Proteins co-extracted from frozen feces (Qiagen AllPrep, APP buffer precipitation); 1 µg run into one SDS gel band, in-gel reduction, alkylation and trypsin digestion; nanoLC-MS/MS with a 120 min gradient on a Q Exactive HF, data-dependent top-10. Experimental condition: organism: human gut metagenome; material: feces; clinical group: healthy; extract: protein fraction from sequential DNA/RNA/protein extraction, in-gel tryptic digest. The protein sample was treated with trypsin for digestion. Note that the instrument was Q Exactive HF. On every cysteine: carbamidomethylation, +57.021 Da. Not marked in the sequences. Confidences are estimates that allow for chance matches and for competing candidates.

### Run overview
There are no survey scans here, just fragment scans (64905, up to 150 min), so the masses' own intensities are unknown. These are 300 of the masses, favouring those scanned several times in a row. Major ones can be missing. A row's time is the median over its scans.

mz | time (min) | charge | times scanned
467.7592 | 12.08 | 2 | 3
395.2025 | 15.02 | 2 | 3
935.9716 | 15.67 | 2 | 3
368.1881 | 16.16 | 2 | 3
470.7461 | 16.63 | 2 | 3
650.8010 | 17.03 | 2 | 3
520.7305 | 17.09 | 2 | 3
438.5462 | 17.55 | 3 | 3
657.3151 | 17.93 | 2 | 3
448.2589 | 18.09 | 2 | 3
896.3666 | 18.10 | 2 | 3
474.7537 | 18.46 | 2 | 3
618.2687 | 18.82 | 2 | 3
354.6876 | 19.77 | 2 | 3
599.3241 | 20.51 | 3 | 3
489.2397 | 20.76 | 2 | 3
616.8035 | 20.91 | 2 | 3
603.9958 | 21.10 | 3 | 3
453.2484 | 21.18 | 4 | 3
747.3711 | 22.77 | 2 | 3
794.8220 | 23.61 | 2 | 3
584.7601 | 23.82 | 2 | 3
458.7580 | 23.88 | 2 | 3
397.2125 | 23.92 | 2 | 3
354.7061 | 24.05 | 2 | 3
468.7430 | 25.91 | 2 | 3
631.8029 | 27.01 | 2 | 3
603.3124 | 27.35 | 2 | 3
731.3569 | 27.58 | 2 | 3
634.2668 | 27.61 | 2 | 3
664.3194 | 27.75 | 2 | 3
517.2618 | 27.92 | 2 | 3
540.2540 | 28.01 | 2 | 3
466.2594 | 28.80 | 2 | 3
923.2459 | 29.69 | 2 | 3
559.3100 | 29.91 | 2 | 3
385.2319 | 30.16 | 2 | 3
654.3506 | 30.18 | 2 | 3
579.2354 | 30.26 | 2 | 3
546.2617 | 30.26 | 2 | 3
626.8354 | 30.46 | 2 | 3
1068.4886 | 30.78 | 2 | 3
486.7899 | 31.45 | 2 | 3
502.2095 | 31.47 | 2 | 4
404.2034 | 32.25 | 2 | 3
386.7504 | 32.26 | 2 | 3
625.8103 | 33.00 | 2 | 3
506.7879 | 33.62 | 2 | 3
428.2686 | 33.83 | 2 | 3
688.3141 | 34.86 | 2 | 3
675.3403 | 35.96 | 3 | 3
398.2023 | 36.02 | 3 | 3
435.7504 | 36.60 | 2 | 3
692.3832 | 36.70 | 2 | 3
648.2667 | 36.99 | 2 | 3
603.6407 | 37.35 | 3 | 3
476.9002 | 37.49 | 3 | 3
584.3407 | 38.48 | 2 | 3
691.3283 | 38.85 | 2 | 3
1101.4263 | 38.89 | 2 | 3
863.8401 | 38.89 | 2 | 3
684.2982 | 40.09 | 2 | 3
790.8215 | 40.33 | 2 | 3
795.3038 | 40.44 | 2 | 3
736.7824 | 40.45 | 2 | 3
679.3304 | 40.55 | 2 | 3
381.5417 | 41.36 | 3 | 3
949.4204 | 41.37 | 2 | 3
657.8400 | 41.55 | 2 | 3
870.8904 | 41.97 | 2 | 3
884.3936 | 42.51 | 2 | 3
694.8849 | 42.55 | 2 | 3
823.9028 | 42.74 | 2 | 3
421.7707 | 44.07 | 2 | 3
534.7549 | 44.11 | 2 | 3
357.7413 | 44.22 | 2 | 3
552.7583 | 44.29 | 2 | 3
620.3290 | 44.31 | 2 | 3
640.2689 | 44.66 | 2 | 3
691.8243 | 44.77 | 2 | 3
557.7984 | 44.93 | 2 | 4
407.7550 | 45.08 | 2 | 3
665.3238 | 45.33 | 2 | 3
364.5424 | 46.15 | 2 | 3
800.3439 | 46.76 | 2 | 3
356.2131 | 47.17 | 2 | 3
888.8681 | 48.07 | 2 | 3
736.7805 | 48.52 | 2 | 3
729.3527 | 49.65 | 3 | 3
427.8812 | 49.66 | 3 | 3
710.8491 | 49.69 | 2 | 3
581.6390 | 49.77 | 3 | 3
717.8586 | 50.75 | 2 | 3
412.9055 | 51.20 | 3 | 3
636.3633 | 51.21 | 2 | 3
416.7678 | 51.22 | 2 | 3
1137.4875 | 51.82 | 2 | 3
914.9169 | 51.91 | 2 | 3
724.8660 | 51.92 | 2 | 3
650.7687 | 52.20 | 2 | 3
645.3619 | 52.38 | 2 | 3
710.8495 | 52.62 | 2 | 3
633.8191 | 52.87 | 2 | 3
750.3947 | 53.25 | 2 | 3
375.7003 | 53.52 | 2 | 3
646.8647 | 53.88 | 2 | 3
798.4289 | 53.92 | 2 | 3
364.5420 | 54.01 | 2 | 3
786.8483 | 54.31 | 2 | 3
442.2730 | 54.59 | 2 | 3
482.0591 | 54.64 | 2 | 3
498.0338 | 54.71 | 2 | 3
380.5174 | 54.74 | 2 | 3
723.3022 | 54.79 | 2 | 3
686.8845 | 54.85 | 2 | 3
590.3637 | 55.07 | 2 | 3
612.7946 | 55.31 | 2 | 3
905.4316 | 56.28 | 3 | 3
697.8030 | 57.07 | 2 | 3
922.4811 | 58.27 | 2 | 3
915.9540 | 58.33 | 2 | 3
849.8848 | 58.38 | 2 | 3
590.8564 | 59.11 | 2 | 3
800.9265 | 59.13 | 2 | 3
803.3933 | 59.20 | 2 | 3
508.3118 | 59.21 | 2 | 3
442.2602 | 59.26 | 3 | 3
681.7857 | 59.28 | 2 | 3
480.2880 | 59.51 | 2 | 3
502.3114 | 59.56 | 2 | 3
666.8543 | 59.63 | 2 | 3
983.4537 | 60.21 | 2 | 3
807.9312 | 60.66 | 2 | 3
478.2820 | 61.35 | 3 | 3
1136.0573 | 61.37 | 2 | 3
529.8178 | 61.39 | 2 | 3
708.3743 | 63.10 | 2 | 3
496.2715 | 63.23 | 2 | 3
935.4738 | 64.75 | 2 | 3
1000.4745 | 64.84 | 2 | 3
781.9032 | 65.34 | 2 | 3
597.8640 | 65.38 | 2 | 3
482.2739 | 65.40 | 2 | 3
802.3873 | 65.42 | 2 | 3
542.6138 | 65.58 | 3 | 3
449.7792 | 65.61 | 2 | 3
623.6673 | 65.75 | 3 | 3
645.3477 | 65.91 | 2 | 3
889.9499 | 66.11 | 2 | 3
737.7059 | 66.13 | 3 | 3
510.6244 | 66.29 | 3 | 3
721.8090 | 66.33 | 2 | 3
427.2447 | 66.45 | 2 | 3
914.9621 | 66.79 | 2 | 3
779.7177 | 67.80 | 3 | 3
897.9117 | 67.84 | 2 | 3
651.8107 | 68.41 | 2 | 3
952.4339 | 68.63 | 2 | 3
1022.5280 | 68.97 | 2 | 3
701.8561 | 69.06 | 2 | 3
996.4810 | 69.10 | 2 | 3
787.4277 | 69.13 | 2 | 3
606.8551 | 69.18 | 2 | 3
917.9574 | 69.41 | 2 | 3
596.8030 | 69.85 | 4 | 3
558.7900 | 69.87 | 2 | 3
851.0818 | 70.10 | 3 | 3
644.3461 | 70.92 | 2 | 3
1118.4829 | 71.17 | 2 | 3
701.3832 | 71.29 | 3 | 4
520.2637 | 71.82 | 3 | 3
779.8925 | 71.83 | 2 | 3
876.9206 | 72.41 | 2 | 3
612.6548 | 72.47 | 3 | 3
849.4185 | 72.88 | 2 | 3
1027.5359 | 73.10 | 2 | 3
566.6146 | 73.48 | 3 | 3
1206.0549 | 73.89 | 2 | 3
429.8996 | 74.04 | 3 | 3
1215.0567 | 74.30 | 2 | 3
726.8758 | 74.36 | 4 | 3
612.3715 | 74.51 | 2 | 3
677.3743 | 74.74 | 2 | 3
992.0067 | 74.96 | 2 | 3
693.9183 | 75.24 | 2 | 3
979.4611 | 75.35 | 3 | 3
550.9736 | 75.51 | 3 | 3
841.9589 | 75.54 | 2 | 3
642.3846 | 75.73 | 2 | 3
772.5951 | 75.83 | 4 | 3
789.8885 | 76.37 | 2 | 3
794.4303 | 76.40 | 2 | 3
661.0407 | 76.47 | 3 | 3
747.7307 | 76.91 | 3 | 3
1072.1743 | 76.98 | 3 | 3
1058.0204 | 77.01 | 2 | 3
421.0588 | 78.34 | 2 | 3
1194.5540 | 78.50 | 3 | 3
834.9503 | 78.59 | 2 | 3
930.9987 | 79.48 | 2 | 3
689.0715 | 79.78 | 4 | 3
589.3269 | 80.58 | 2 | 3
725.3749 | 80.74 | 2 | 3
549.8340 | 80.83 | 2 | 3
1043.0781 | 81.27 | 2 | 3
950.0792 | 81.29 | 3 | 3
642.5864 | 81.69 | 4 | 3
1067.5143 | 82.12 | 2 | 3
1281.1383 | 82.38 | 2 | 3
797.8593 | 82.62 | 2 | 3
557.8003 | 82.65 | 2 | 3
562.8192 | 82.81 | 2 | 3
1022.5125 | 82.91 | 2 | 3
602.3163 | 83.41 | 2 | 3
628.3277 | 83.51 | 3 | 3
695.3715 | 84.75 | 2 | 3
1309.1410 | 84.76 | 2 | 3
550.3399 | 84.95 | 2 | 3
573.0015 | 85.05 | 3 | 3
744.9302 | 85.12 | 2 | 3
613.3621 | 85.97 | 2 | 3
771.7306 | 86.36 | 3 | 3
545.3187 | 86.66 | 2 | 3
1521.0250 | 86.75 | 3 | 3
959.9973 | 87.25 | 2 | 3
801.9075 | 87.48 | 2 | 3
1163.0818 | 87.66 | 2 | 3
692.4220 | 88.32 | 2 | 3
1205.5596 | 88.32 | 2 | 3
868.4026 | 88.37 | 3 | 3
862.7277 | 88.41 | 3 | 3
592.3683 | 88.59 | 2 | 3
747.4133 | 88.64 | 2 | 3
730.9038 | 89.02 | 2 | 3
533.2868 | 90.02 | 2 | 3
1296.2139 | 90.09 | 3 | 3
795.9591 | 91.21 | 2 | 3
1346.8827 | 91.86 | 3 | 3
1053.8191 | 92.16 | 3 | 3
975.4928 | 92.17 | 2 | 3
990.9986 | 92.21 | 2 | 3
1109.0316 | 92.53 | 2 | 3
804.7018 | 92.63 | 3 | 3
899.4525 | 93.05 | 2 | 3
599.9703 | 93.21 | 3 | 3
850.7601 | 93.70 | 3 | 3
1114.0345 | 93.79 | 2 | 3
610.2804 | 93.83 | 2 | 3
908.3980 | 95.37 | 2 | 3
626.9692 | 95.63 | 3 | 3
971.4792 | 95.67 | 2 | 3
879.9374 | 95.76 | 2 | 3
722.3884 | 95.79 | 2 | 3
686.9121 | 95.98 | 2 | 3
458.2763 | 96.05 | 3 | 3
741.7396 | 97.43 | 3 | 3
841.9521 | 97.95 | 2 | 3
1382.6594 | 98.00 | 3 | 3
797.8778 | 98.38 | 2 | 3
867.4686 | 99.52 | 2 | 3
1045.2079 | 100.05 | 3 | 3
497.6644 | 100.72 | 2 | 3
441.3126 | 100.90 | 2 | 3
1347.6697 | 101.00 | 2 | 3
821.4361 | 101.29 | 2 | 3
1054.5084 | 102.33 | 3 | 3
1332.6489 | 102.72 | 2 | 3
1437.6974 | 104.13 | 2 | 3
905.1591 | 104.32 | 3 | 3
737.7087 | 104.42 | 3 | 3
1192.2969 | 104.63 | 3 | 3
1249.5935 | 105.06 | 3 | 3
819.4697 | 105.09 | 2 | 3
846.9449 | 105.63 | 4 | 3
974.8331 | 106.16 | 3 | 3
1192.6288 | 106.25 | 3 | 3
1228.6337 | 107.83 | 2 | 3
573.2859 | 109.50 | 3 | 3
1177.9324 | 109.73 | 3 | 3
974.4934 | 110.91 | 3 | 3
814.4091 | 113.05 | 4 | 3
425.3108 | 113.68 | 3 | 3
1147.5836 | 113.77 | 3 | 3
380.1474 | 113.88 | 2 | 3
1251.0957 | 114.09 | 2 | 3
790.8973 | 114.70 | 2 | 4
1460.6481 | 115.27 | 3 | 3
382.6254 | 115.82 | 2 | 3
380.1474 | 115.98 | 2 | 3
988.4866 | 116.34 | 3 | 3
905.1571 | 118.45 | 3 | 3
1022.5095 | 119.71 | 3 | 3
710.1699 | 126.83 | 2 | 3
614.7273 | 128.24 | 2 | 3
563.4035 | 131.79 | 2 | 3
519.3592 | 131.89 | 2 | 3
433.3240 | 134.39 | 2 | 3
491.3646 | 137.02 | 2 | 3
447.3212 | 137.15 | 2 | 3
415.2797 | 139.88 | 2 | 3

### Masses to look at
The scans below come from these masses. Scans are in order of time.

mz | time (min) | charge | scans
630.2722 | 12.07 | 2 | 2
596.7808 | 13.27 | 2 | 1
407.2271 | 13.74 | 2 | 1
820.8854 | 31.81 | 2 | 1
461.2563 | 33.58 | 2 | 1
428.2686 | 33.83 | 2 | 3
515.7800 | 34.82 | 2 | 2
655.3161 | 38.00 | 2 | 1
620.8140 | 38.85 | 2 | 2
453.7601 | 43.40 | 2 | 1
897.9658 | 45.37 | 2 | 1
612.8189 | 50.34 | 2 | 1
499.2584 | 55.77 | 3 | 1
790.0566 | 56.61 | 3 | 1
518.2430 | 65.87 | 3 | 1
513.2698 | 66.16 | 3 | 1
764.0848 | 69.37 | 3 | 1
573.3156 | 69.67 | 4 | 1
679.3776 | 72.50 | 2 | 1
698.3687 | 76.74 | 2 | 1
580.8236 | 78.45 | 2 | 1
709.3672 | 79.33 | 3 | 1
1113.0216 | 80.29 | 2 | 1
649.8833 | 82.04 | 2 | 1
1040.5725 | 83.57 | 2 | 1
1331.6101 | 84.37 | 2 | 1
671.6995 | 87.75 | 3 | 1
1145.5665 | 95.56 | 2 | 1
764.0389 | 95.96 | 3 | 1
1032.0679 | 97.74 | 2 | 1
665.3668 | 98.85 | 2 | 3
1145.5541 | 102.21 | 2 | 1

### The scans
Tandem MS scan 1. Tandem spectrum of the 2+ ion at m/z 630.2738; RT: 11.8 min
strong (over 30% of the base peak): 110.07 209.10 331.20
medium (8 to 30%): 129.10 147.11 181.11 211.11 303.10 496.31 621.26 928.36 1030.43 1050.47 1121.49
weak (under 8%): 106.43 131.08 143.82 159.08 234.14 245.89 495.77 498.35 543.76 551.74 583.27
Top candidate: HAGSNGMASDPSK via the M+1 peak
ID confidence: 0.80
Alternative assignments: anything else [0.20]
Assignments: H immonium = 110.07 | y1-18 = 129.10 | internal AS-28 = 131.08 | y1 = 147.11 | internal AS = 159.08 | a2 = 181.11 | b2 = 209.10 | y2 = 234.14 | y3 = 331.20 | precursor-17^2 = 621.26 | b10 = 928.36 | y12 = 1121.49

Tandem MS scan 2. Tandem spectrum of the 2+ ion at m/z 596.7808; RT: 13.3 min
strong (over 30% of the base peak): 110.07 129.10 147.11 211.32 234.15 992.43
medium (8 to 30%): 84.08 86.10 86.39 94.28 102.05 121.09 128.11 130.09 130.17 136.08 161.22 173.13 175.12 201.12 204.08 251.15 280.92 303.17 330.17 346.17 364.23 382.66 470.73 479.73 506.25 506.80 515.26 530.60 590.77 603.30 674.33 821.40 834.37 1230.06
Top candidate: VTGTCAYHQR
ID confidence: 0.99
Alternative assignments: none
Assignments: H immonium = 110.07 | Y immonium = 136.08 | a2 = 173.13 | y1 = 175.12 | b2 = 201.12 | y2 = 303.17 | y4 = 603.30 | y5 = 674.33 | y6 = 834.37 | y8 = 992.43

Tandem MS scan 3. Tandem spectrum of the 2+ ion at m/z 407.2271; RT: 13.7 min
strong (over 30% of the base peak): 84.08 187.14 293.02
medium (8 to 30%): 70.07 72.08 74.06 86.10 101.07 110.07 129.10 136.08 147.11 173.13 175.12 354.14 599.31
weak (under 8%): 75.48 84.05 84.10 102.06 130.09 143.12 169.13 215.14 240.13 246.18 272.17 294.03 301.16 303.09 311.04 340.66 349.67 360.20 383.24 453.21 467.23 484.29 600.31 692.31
Top candidate: TIDTHVK
ID confidence: 0.95
Alternative assignments: none
Assignments: V immonium = 72.08 | a1 = 74.06 | K-17 immonium = 84.08 | L/I immonium = 86.10 | H immonium = 110.07 | y1-18 = 129.10 | y1-17 = 130.09 | y1 = 147.11 | a2 = 187.14 | b2 = 215.14 | y2 = 246.18 | internal DTH = 354.14 | y3 = 383.24 | internal DTHV = 453.21 | internal IDTH = 467.23 | y4 = 484.29 | y5 = 599.31

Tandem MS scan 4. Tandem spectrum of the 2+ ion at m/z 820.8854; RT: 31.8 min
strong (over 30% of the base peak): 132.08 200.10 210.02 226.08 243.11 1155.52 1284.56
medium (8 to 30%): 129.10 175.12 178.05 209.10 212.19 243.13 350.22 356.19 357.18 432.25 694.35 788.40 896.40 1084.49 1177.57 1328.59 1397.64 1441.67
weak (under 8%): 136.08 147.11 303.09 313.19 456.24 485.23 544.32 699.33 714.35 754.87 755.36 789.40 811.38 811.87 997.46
Top candidate: NQIEASTSDFDREK via the M+1 peak
ID confidence: 0.99
Alternative assignments: none
Assignments: y1-18 = 129.10 | y1 = 147.11 | b2-17 = 226.08 | b2 = 243.11 | internal IE = 243.13 | b3 = 356.19 | y3 = 432.25 | b4 = 485.23 | y5 = 694.35 | y12^2 = 699.33 | precursor-18^2 = 811.38 | precursor-17^2 = 811.87 | y7 = 896.40 | y8 = 997.46 | y9 = 1084.49 | y10 = 1155.52 | y11 = 1284.56 | y12 = 1397.64

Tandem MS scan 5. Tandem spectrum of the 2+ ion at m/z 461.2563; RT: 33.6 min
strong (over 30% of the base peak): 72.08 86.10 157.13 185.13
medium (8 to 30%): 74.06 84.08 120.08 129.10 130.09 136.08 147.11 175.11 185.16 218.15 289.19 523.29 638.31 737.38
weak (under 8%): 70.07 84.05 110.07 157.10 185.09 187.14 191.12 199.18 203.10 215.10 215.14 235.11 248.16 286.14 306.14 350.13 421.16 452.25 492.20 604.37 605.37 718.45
Top candidate: ALVDAYAAK
ID confidence: 0.99
Alternative assignments: none
Assignments: V immonium = 72.08 | K-17 immonium = 84.08 | L/I immonium = 86.10 | y1-18 = 129.10 | y1-17 = 130.09 | Y immonium = 136.08 | y1 = 147.11 | a2 = 157.13 | b2 = 185.13 | internal VD = 215.10 | y2 = 218.15 | internal AY = 235.11 | internal VDA = 286.14 | y3 = 289.19 | internal AYA = 306.14 | internal DAY = 350.13 | y4 = 452.25 | y5 = 523.29 | y6 = 638.31 | y7 = 737.38

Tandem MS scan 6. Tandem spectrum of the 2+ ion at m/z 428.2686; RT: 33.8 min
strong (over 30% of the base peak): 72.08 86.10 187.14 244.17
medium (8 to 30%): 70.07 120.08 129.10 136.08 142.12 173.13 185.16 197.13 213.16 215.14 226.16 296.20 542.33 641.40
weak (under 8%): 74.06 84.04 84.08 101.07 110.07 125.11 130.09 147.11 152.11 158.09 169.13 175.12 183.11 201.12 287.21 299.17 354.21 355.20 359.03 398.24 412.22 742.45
Top candidate: LTVANLPK
ID confidence: 0.99
Alternative assignments: none
Assignments: P immonium = 70.07 | V immonium = 72.08 | T immonium = 74.06 | K-17 immonium = 84.08 | L/I immonium = 86.10 | y1-18 = 129.10 | y1-17 = 130.09 | y1 = 147.11 | internal TV-28 = 173.13 | internal TV-18 = 183.11 | a2 = 187.14 | b2-18 = 197.13 | internal TV = 201.12 | b2 = 215.14 | y2-18 = 226.16 | y2 = 244.17 | b3-18 = 296.20 | internal ANL = 299.17 | internal VANL = 398.24 | y5 = 542.33 | y6 = 641.40 | y7 = 742.45

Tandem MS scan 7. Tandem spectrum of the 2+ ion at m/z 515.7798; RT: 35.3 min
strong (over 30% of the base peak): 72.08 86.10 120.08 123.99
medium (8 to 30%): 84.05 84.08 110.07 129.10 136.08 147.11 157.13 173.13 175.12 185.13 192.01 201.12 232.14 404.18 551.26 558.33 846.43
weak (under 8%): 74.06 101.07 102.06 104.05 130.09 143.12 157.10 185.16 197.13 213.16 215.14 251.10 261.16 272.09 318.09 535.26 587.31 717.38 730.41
Top candidate: AIENTLVDR
ID confidence: 0.90
Alternative assignments: none
Assignments: V immonium = 72.08 | T immonium = 74.06 | E-18 immonium = 84.05 | L/I immonium = 86.10 | E immonium = 102.06 | a2 = 157.13 | y1 = 175.12 | b2 = 185.13 | y6 = 717.38 | y7 = 846.43

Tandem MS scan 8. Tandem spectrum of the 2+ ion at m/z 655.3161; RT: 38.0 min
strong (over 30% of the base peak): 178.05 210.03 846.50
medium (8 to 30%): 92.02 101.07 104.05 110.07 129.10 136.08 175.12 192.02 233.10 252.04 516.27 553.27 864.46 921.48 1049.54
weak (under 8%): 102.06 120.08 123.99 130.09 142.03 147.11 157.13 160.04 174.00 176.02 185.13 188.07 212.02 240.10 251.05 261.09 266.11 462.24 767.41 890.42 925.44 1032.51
Top candidate: MEQGPLTGSYAR
ID confidence: 0.99
Alternative assignments: none
Assignments: Q immonium = 101.07 | E immonium = 102.06 | M immonium = 104.05 | Y immonium = 136.08 | y1 = 175.12 | a2 = 233.10 | b2 = 261.09 | y10-18^2 = 516.27 | y5 = 553.27 | y7 = 767.41 | y8 = 864.46 | y9 = 921.48 | y10-17 = 1032.51 | y10 = 1049.54

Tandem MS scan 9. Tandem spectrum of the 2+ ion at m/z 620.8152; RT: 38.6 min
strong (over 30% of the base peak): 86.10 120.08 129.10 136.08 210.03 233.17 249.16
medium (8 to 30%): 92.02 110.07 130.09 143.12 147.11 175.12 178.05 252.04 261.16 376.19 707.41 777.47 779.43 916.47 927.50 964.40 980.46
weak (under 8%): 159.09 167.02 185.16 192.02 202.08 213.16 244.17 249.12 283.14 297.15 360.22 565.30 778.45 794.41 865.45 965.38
Top candidate: LFDATQTM[+15.9949]VAK
ID confidence: 0.85
Alternative assignments: anything else [0.15]
Assignments: L/I immonium = 86.10 | F immonium = 120.08 | y1-18 = 129.10 | y1-17 = 130.09 | y1 = 147.11 | a2 = 233.17 | b2 = 261.16 | b3 = 376.19 | y5 = 565.30 | y7 = 794.41 | y8 = 865.45 | y9-64 = 916.47

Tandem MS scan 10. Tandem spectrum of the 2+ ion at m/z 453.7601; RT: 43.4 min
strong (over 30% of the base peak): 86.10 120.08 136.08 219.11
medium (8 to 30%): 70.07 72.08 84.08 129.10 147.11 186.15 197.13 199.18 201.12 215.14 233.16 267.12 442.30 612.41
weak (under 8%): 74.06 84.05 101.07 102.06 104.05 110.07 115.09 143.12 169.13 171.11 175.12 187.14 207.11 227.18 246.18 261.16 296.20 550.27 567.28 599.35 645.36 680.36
Top candidate: YMAVPVVK
ID confidence: 0.95
Alternative assignments: none
Assignments: P immonium = 70.07 | V immonium = 72.08 | K-17 immonium = 84.08 | M immonium = 104.05 | y1-18 = 129.10 | Y immonium = 136.08 | y1 = 147.11 | y2 = 246.18 | a2 = 267.12 | internal VPV = 296.20 | y4 = 442.30 | y6 = 612.41

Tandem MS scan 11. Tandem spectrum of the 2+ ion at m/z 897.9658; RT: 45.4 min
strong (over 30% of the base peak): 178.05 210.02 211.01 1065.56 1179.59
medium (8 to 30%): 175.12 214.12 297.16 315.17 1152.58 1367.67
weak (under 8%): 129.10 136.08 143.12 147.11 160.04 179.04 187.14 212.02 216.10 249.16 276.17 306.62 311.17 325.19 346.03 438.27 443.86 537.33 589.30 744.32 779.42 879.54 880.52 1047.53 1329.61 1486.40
Top candidate: VNTISQSPTFTTAGSGVK
ID confidence: 0.90
Alternative assignments: none
Assignments: y1-18 = 129.10 | y1 = 147.11 | b2 = 214.12 | internal AGS = 216.10 | b3-18 = 297.16 | b3 = 315.17 | y11 = 1065.56 | y12 = 1152.58 | y14 = 1367.67

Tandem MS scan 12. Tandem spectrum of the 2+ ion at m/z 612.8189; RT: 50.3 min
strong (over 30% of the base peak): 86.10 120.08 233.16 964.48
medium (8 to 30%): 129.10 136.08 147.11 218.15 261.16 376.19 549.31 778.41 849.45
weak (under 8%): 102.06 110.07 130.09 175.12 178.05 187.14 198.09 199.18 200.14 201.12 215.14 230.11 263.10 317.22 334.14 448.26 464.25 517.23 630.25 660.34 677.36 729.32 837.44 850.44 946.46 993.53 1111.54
Against scan 9, this peptide measures about 15.99 Da lighter. Shared peaks include that scan's b2, b3 and y1. Moved by the same mass: that scan's y5 to 549.31, y7 to 778.41, y8 to 849.45.
Top candidate: LFDATQTMVAK
ID confidence: 0.99
Alternative assignments: none
Assignments: L/I immonium = 86.10 | F immonium = 120.08 | y1-18 = 129.10 | y1-17 = 130.09 | y1 = 147.11 | y2-18 = 200.14 | y2-17 = 201.12 | y2 = 218.15 | internal TQ = 230.11 | a2 = 233.16 | b2 = 261.16 | internal FD = 263.10 | y3 = 317.22 | internal FDA = 334.14 | b3 = 376.19 | y4 = 448.26 | y5 = 549.31 | y6-17 = 660.34 | y6 = 677.36 | y7 = 778.41 | y8 = 849.45 | y9-18 = 946.46 | y9 = 964.48 | y10 = 1111.54

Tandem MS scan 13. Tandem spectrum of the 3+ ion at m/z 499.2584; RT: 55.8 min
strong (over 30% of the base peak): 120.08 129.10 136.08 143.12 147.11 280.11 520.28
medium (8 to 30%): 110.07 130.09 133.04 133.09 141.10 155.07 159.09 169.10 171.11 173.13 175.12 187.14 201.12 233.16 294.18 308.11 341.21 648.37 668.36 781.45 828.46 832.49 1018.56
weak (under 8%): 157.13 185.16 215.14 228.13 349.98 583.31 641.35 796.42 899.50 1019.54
Top candidate: AVCFGEALKPEFK
ID confidence: 0.99
Alternative assignments: none
Assignments: F immonium = 120.08 | y1-18 = 129.10 | y1-17 = 130.09 | C(cam) immonium = 133.04 | a2 = 143.12 | y1 = 147.11 | b2 = 171.11 | internal CF-28 = 280.11 | y2 = 294.18 | internal CF = 308.11 | y4 = 520.28 | y10^2 = 583.31 | y5 = 648.37 | y7 = 832.49 | y9 = 1018.56

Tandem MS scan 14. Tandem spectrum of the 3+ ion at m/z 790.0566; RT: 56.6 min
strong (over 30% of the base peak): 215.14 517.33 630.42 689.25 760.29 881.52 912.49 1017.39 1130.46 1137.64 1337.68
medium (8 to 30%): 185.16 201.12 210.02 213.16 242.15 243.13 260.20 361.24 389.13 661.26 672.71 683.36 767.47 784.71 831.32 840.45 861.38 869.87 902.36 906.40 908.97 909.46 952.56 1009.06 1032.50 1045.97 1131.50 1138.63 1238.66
Top candidate: DGTDYHAAADLTGQANHIGVTIK
ID confidence: 0.99
Alternative assignments: none
Assignments: internal VT = 201.12 | internal LT = 215.14 | y2 = 260.20 | y3 = 361.24 | b4 = 389.13 | y5 = 517.33 | y6 = 630.42 | a6 = 661.26 | b6 = 689.25 | b7 = 760.29 | y7 = 767.47 | b8 = 831.32 | y17^2 = 840.45 | b17^2 = 869.87 | y8 = 881.52 | b9 = 902.36 | y18^2 = 908.97 | y9 = 952.56 | b10 = 1017.39 | b21-18^2 = 1045.97 | b11 = 1130.46 | y11 = 1137.64 | y12 = 1238.66

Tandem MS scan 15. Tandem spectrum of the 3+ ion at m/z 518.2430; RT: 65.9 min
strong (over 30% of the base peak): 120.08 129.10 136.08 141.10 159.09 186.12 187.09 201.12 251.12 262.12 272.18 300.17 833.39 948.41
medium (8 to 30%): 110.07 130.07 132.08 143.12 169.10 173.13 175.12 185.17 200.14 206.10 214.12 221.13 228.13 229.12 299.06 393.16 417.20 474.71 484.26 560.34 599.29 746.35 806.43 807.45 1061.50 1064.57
Top candidate: MFNVIDSFDTHAR
ID confidence: 0.99
Alternative assignments: none
Assignments: H immonium = 110.07 | F immonium = 120.08 | y1 = 175.12 | a2 = 251.12 | b3 = 393.16 | y7^2 = 417.20 | y8^2 = 474.71 | y4 = 484.26 | y5 = 599.29 | y6 = 746.35 | y7 = 833.39 | y8 = 948.41 | y9 = 1061.50

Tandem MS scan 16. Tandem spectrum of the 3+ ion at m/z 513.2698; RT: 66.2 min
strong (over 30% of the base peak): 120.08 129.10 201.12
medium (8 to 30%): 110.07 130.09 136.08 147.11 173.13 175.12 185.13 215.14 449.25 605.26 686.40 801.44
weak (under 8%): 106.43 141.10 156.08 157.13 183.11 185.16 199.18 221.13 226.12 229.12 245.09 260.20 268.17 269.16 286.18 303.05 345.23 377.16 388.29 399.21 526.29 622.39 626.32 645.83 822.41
Top candidate: DIEAGHLDPESLIK via the M+1 peak
ID confidence: 0.90
Alternative assignments: none
Assignments: H immonium = 110.07 | y1-18 = 129.10 | y1-17 = 130.09 | y1 = 147.11 | a2 = 201.12 | b2 = 229.12 | y2 = 260.20 | y5-18^2 = 286.18 | y8-17^2 = 449.25 | y9^2 = 526.29 | b6-18 = 605.26 | y12-18^2 = 645.83 | y6 = 686.40 | y7 = 801.44

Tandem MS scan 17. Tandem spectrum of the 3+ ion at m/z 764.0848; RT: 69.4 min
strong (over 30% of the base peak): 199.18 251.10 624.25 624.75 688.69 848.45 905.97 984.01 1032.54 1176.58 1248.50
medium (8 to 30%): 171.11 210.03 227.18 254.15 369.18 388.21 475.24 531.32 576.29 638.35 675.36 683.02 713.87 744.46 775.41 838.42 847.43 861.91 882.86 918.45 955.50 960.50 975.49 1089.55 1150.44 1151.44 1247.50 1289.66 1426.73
Top candidate: ILPGVDGLVHISEISNDRVEK
ID confidence: 0.99
Alternative assignments: none
Assignments: internal GL = 171.11 | a2 = 199.18 | b2 = 227.18 | internal PGV = 254.15 | internal PGVD = 369.18 | y4 = 531.32 | y19^3 = 688.69 | y12^2 = 713.87 | y7 = 847.43 | y15^2 = 848.45 | y16^2 = 905.97 | y17^2 = 955.50 | y8 = 960.50 | y18-17^2 = 975.49 | y18^2 = 984.01 | y19^2 = 1032.54 | y9 = 1089.55 | y10 = 1176.58 | y11 = 1289.66 | y12 = 1426.73

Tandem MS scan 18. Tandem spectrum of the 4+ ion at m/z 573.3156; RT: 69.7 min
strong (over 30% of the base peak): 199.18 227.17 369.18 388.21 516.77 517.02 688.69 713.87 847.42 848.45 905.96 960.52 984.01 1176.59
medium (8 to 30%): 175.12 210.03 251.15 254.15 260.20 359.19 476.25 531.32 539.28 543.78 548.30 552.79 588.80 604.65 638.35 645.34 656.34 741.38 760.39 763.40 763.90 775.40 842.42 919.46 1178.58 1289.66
Same neutral mass as scan 17, at another charge and at about the same time. Shared peaks include scan 17's y8, y10, y11, y12^2, y15^2, y16^2, y18^2 and y19^3.
Top candidate: ILPGVDGLVHISEISNDRVEK
ID confidence: 0.99
Alternative assignments: none
Assignments: a2 = 199.18 | b2 = 227.17 | internal HI = 251.15 | internal PGV = 254.15 | internal PGVD = 369.18 | y12^3 = 476.25 | y19^4 = 516.77 | y19^4 iso1 = 517.02 | y4 = 531.32 | internal PGVDGL = 539.28 | y10^2 = 588.80 | y11^2 = 645.34 | y18^3 = 656.34 | y19^3 = 688.69 | y12^2 = 713.87 | y6 = 760.39 | y13^2 = 763.40 | y13^2 iso1 = 763.90 | y7 = 847.42 | y15^2 = 848.45 | y16^2 = 905.96 | y8 = 960.52 | y18^2 = 984.01 | y10 = 1176.59 | y11 = 1289.66

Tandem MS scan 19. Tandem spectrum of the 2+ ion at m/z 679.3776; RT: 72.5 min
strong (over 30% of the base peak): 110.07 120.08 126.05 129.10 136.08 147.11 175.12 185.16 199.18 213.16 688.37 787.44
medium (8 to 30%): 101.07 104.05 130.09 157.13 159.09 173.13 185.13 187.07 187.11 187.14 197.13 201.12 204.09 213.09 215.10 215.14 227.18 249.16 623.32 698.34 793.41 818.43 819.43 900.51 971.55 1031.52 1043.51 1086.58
Top candidate: ASIDALVTAINNR
ID confidence: 0.90
Alternative assignments: none
Assignments: y1 = 175.12 | y6 = 688.37 | y7 = 787.44 | y8 = 900.51 | y9 = 971.55 | y10 = 1086.58

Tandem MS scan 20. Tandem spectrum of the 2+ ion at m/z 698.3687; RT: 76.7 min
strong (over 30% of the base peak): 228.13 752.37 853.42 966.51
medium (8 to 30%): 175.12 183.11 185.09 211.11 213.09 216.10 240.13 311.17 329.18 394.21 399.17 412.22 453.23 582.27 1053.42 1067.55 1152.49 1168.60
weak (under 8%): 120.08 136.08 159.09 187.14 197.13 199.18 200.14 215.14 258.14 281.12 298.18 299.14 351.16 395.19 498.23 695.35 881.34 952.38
Top candidate: LNTTITGLEMFR
ID confidence: 0.99
Alternative assignments: none
Assignments: F immonium = 120.08 | y1 = 175.12 | internal TI-28 = 187.14 | internal TI-18 = 197.13 | a2 = 200.14 | b2-17 = 211.11 | internal TI = 215.14 | internal NT = 216.10 | b2 = 228.13 | b3-18 = 311.17 | b3 = 329.18 | b4-18 = 412.22 | y3 = 453.23 | y4 = 582.27 | y5 = 695.35 | y6 = 752.37 | y7 = 853.42 | y8 = 966.51 | y9 = 1067.55 | y10 = 1168.60

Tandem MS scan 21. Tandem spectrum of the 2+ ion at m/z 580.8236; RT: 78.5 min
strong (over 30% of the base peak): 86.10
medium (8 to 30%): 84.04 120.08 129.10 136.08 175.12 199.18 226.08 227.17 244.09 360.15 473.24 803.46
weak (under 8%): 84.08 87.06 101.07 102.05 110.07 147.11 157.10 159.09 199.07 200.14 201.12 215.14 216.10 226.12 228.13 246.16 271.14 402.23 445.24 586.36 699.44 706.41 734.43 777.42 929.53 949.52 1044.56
Top candidate: ENIPFDLLAK via the M+1 peak
ID confidence: 0.75
Alternative assignments: anything else [0.25]
Assignments: E-18 immonium = 84.04 | K-17 immonium = 84.08 | L/I immonium = 86.10 | N immonium = 87.06 | a1 = 102.05 | F immonium = 120.08 | y1-18 = 129.10 | y1 = 147.11 | internal LL-28 = 199.18 | y2-18 = 200.14 | y2-17 = 201.12 | a2 = 216.10 | b2-18 = 226.08 | internal LL = 227.17 | internal NI = 228.13 | b2 = 244.09 | internal PFD = 360.15 | y7^2 = 402.23 | internal IPFD = 473.24 | y6 = 706.41 | y7 = 803.46

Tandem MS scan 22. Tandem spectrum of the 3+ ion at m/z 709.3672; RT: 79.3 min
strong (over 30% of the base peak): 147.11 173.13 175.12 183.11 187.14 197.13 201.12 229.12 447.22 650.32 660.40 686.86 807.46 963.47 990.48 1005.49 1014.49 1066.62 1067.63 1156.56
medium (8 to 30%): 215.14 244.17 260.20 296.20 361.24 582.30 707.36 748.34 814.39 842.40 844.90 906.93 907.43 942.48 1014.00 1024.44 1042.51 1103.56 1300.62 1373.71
Top candidate: VTINDRDIDNYFGLETLK
ID confidence: 0.99
Alternative assignments: none
Assignments: y1 = 147.11 | a2 = 173.13 | b2-18 = 183.11 | internal TI-28 = 187.14 | internal TI-18 = 197.13 | b2 = 201.12 | internal TI = 215.14 | internal DI = 229.12 | y2 = 260.20 | b3-18 = 296.20 | y3 = 361.24 | internal FGLE = 447.22 | y6 = 660.40 | y7 = 807.46 | b7 = 814.39 | y15^2 = 906.93 | y16^2 = 963.47 | b17^2 = 990.48 | y17-17^2 = 1005.49 | y17^2 = 1014.00 | b9 = 1042.51 | b10 = 1156.56

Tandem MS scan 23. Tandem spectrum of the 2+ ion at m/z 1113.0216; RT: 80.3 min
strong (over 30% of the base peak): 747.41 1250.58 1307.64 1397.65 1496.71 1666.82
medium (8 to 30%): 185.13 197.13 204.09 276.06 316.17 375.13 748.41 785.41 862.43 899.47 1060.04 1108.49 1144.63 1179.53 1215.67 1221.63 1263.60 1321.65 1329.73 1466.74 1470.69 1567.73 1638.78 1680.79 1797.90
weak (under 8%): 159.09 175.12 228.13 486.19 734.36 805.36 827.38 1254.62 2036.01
Top candidate: TAGDNQAAVFAAMDDPYLQAR
ID confidence: 0.99
Alternative assignments: none
Assignments: y1 = 175.12 | y6 = 747.41 | y7 = 862.43 | y9 = 1108.49 | y10 = 1179.53 | y11 = 1250.58 | y12 = 1397.65 | y13 = 1496.71 | y14 = 1567.73 | y15 = 1638.78

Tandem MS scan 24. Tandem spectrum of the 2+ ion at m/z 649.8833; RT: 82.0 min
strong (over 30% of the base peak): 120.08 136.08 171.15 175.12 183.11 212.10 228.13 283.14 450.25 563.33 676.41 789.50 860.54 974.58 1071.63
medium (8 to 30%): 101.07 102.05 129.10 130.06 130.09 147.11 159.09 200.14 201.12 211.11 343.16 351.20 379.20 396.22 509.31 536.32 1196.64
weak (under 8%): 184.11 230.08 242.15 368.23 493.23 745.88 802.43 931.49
Top candidate: INPNALLIGFAR
ID confidence: 0.99
Alternative assignments: none
Assignments: F immonium = 120.08 | y1 = 175.12 | internal NP-28 = 184.11 | a2 = 200.14 | b2-17 = 211.11 | internal NP = 212.10 | b2 = 228.13 | internal PNA = 283.14 | internal PNAL = 396.22 | y4 = 450.25 | b5-17 = 493.23 | internal PNALL = 509.31 | y10^2 = 536.32 | y5 = 563.33 | y6 = 676.41 | y7 = 789.50 | y8 = 860.54 | y9 = 974.58 | y10 = 1071.63

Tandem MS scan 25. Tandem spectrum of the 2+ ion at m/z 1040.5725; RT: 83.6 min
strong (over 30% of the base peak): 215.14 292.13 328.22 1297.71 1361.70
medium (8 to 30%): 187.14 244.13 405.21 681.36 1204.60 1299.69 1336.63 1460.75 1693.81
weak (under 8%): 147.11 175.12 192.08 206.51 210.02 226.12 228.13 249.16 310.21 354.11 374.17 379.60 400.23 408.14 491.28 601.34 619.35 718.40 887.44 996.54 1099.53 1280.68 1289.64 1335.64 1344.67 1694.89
Top candidate: TLLYQVPGGM[+15.9949]LSNLTSQLK via the M+1 peak
ID confidence: 0.75
Alternative assignments: TLLYQVP[+15.9949]GGMLSNLTSQLK via the M+1 peak [0.10]; anything else [0.15]
Too few site-determining ions to place the modification firmly.
Assignments (best match): y1 = 147.11 | a2 = 187.14 | b2 = 215.14 | internal QV = 228.13 | internal YQ = 292.13 | b3-18 = 310.21 | b3 = 328.22 | internal LYQ = 405.21 | b4 = 491.28 | b5-18 = 601.34 | b5 = 619.35 | y13^2 = 681.36 | b6 = 718.40 | y13-64 = 1297.71 | y13-17 = 1344.67 | y13 = 1361.70 | y14 = 1460.75

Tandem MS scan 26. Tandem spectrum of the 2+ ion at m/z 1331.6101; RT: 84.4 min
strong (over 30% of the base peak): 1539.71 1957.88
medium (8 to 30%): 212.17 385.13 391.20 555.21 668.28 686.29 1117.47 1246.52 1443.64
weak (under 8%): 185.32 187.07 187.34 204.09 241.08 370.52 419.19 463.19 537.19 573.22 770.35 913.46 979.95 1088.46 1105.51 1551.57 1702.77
Top candidate: ESEGSTIPTGYPPEVYCEEELFK via the M+1 peak
ID confidence: 0.60
Alternative assignments: anything else [0.40]
Assignments: internal EG = 187.07 | b4-18 = 385.13 | internal PTGY = 419.19 | b6-18 = 573.22 | b7-18 = 686.29 | y12^2 = 770.35 | y8 = 1117.47 | y12 = 1539.71 | y13 = 1702.77 | y16 = 1957.88

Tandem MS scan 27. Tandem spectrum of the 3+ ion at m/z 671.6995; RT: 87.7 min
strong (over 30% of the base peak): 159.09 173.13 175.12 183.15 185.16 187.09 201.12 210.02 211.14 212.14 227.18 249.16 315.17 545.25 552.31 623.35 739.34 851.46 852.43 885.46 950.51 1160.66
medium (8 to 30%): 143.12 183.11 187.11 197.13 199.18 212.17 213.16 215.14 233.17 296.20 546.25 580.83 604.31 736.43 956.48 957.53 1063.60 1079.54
Top candidate: SEHSLANIPLVDIATLYR via the M+1 peak
ID confidence: 0.99
Alternative assignments: none
Assignments: y1 = 175.12 | y4 = 552.31 | y10^2 = 580.83 | y5 = 623.35 | y6 = 736.43 | b7 = 739.34 | y7 = 851.46 | b8 = 852.43 | y8 = 950.51 | y9 = 1063.60 | y10 = 1160.66

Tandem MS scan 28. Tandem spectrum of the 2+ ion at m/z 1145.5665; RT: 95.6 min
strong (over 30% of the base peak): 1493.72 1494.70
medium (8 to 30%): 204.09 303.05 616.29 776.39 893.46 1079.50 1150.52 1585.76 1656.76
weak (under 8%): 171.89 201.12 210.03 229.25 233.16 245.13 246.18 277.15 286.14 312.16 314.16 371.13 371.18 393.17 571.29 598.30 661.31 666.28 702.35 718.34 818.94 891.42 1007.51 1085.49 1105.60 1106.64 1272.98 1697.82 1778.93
Top candidate: IGFGSTAYPFVASTDGFYYVK
ID confidence: 0.90
Alternative assignments: none
Assignments: internal PF = 245.13 | y2 = 246.18 | internal FGST = 393.17 | y11-18^2 = 616.29 | y5-17 = 702.35 | y6 = 776.39 | y7 = 891.42 | y9 = 1079.50 | y10 = 1150.52 | y13 = 1493.72 | y14 = 1656.76

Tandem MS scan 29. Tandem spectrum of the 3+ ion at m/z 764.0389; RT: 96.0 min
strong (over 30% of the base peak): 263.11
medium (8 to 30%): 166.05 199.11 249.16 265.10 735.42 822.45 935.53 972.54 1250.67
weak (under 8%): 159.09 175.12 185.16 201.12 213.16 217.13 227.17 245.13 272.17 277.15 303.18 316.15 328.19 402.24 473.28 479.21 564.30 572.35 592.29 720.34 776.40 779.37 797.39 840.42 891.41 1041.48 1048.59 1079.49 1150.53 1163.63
Same neutral mass as scan 28, in a different charge state and at about the same time. The peaks in common include scan 28's y6, y7, y9 and y10.
Top candidate: IGFGSTAYPFVASTDGFYYVK
ID confidence: 0.90
Alternative assignments: none
Assignments: y6 = 776.40 | b8-18 = 779.37 | b8 = 797.39 | y7 = 891.41 | b10 = 1041.48 | y9 = 1079.49 | y10 = 1150.53

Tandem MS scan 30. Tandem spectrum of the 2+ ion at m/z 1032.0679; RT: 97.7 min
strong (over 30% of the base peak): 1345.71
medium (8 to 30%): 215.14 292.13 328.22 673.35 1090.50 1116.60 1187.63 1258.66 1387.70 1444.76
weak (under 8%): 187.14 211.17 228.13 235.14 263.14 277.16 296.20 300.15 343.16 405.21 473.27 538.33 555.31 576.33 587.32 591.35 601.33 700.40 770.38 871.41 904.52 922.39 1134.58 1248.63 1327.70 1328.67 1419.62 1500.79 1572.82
Top candidate: TLLYQVPGGMLSNLTSQLK
ID confidence: 0.90
Alternative assignments: none
Assignments: a2 = 187.14 | b2 = 215.14 | internal QV = 228.13 | b3 = 328.22 | internal LYQ = 405.21 | b4-18 = 473.27 | y5 = 576.33 | y11-18^2 = 587.32 | b5-18 = 601.33 | y13^2 = 673.35 | b6-18 = 700.40 | y10-18 = 1116.60 | y13-18 = 1327.70 | y13-17 = 1328.67 | y13 = 1345.71 | y14 = 1444.76 | y15 = 1572.82

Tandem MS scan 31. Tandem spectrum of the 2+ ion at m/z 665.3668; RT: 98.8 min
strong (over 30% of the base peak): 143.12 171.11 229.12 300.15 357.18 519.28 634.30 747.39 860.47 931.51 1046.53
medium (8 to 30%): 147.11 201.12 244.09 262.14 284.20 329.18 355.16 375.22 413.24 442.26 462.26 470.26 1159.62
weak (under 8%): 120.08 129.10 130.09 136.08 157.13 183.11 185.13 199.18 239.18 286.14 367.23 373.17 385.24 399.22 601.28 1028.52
Top candidate: GIIDAILDGSIDK
ID confidence: 0.99
Alternative assignments: none
Assignments: y1-18 = 129.10 | y1-17 = 130.09 | a2 = 143.12 | y1 = 147.11 | internal AI-28 = 157.13 | b2 = 171.11 | internal SI-18 = 183.11 | internal AI = 185.13 | internal SI = 201.12 | internal ID = 229.12 | y2 = 262.14 | b3 = 284.20 | internal LDG = 286.14 | internal IDA = 300.15 | internal LDGS = 373.17 | y3 = 375.22 | b4 = 399.22 | internal IIDA = 413.24 | a5 = 442.26 | y4 = 462.26 | b5 = 470.26 | y5 = 519.28 | y6 = 634.30 | y7 = 747.39 | y8 = 860.47 | y9 = 931.51 | y10-18 = 1028.52 | y10 = 1046.53 | y11 = 1159.62

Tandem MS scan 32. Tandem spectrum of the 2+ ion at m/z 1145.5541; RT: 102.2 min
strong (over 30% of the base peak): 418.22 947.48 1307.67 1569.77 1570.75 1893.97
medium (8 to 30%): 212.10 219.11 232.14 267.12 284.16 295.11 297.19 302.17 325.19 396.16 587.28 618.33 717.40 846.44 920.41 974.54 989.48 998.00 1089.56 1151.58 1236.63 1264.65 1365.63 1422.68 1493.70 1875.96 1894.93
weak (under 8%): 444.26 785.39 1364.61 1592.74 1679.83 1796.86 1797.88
Top candidate: YMTPGGIFDAFDKEVTVWGR via the M+1 peak
ID confidence: 0.99
Alternative assignments: none
Assignments: internal PGG = 212.10 | internal AF = 219.11 | y2 = 232.14 | a2 = 267.12 | b2 = 295.11 | internal PGGI = 325.19 | b3 = 396.16 | y3 = 418.22 | internal PGGIFD = 587.28 | y5 = 618.33 | y6 = 717.40 | y13^2 = 785.39 | y7 = 846.44 | y17^2 = 947.48 | y8 = 974.54 | y18-17^2 = 989.48 | y18^2 = 998.00 | y9 = 1089.56 | y10 = 1236.63 | y11 = 1307.67 | y12 = 1422.68 | y13 = 1569.77 | y17-18 = 1875.96 | y17 = 1893.97

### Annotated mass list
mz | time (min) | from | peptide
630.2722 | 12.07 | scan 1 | HAGSNGMASDPSK via the M+1 peak (uncertain)
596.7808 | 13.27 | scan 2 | VTGTCAYHQR
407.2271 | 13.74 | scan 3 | TIDTHVK
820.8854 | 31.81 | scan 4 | NQIEASTSDFDREK via the M+1 peak
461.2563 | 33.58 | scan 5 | ALVDAYAAK
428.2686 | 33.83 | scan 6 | LTVANLPK
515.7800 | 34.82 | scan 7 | AIENTLVDR
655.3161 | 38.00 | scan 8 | MEQGPLTGSYAR
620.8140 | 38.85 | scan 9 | LFDATQTM[+15.9949]VAK
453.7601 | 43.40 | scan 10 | YMAVPVVK
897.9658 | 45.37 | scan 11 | VNTISQSPTFTTAGSGVK
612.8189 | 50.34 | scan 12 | LFDATQTMVAK
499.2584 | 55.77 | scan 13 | AVCFGEALKPEFK
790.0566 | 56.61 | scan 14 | DGTDYHAAADLTGQANHIGVTIK
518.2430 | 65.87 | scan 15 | MFNVIDSFDTHAR
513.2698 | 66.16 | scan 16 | DIEAGHLDPESLIK via the M+1 peak
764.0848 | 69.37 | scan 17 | ILPGVDGLVHISEISNDRVEK
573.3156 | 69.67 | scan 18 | ILPGVDGLVHISEISNDRVEK
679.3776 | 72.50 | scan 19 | ASIDALVTAINNR
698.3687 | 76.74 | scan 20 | LNTTITGLEMFR
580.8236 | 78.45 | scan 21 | ENIPFDLLAK via the M+1 peak (uncertain)
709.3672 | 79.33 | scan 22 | VTINDRDIDNYFGLETLK
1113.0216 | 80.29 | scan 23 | TAGDNQAAVFAAMDDPYLQAR
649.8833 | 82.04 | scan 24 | INPNALLIGFAR
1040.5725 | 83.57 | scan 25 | TLLYQVPGGM[+15.9949]LSNLTSQLK via the M+1 peak (site uncertain)
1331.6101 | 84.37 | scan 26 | ESEGSTIPTGYPPEVYCEEELFK via the M+1 peak (uncertain)
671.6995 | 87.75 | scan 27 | SEHSLANIPLVDIATLYR via the M+1 peak
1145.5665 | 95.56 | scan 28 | IGFGSTAYPFVASTDGFYYVK
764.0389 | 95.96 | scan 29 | IGFGSTAYPFVASTDGFYYVK
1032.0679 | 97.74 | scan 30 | TLLYQVPGGMLSNLTSQLK
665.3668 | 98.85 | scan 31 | GIIDAILDGSIDK
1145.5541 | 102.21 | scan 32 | YMTPGGIFDAFDKEVTVWGR via the M+1 peak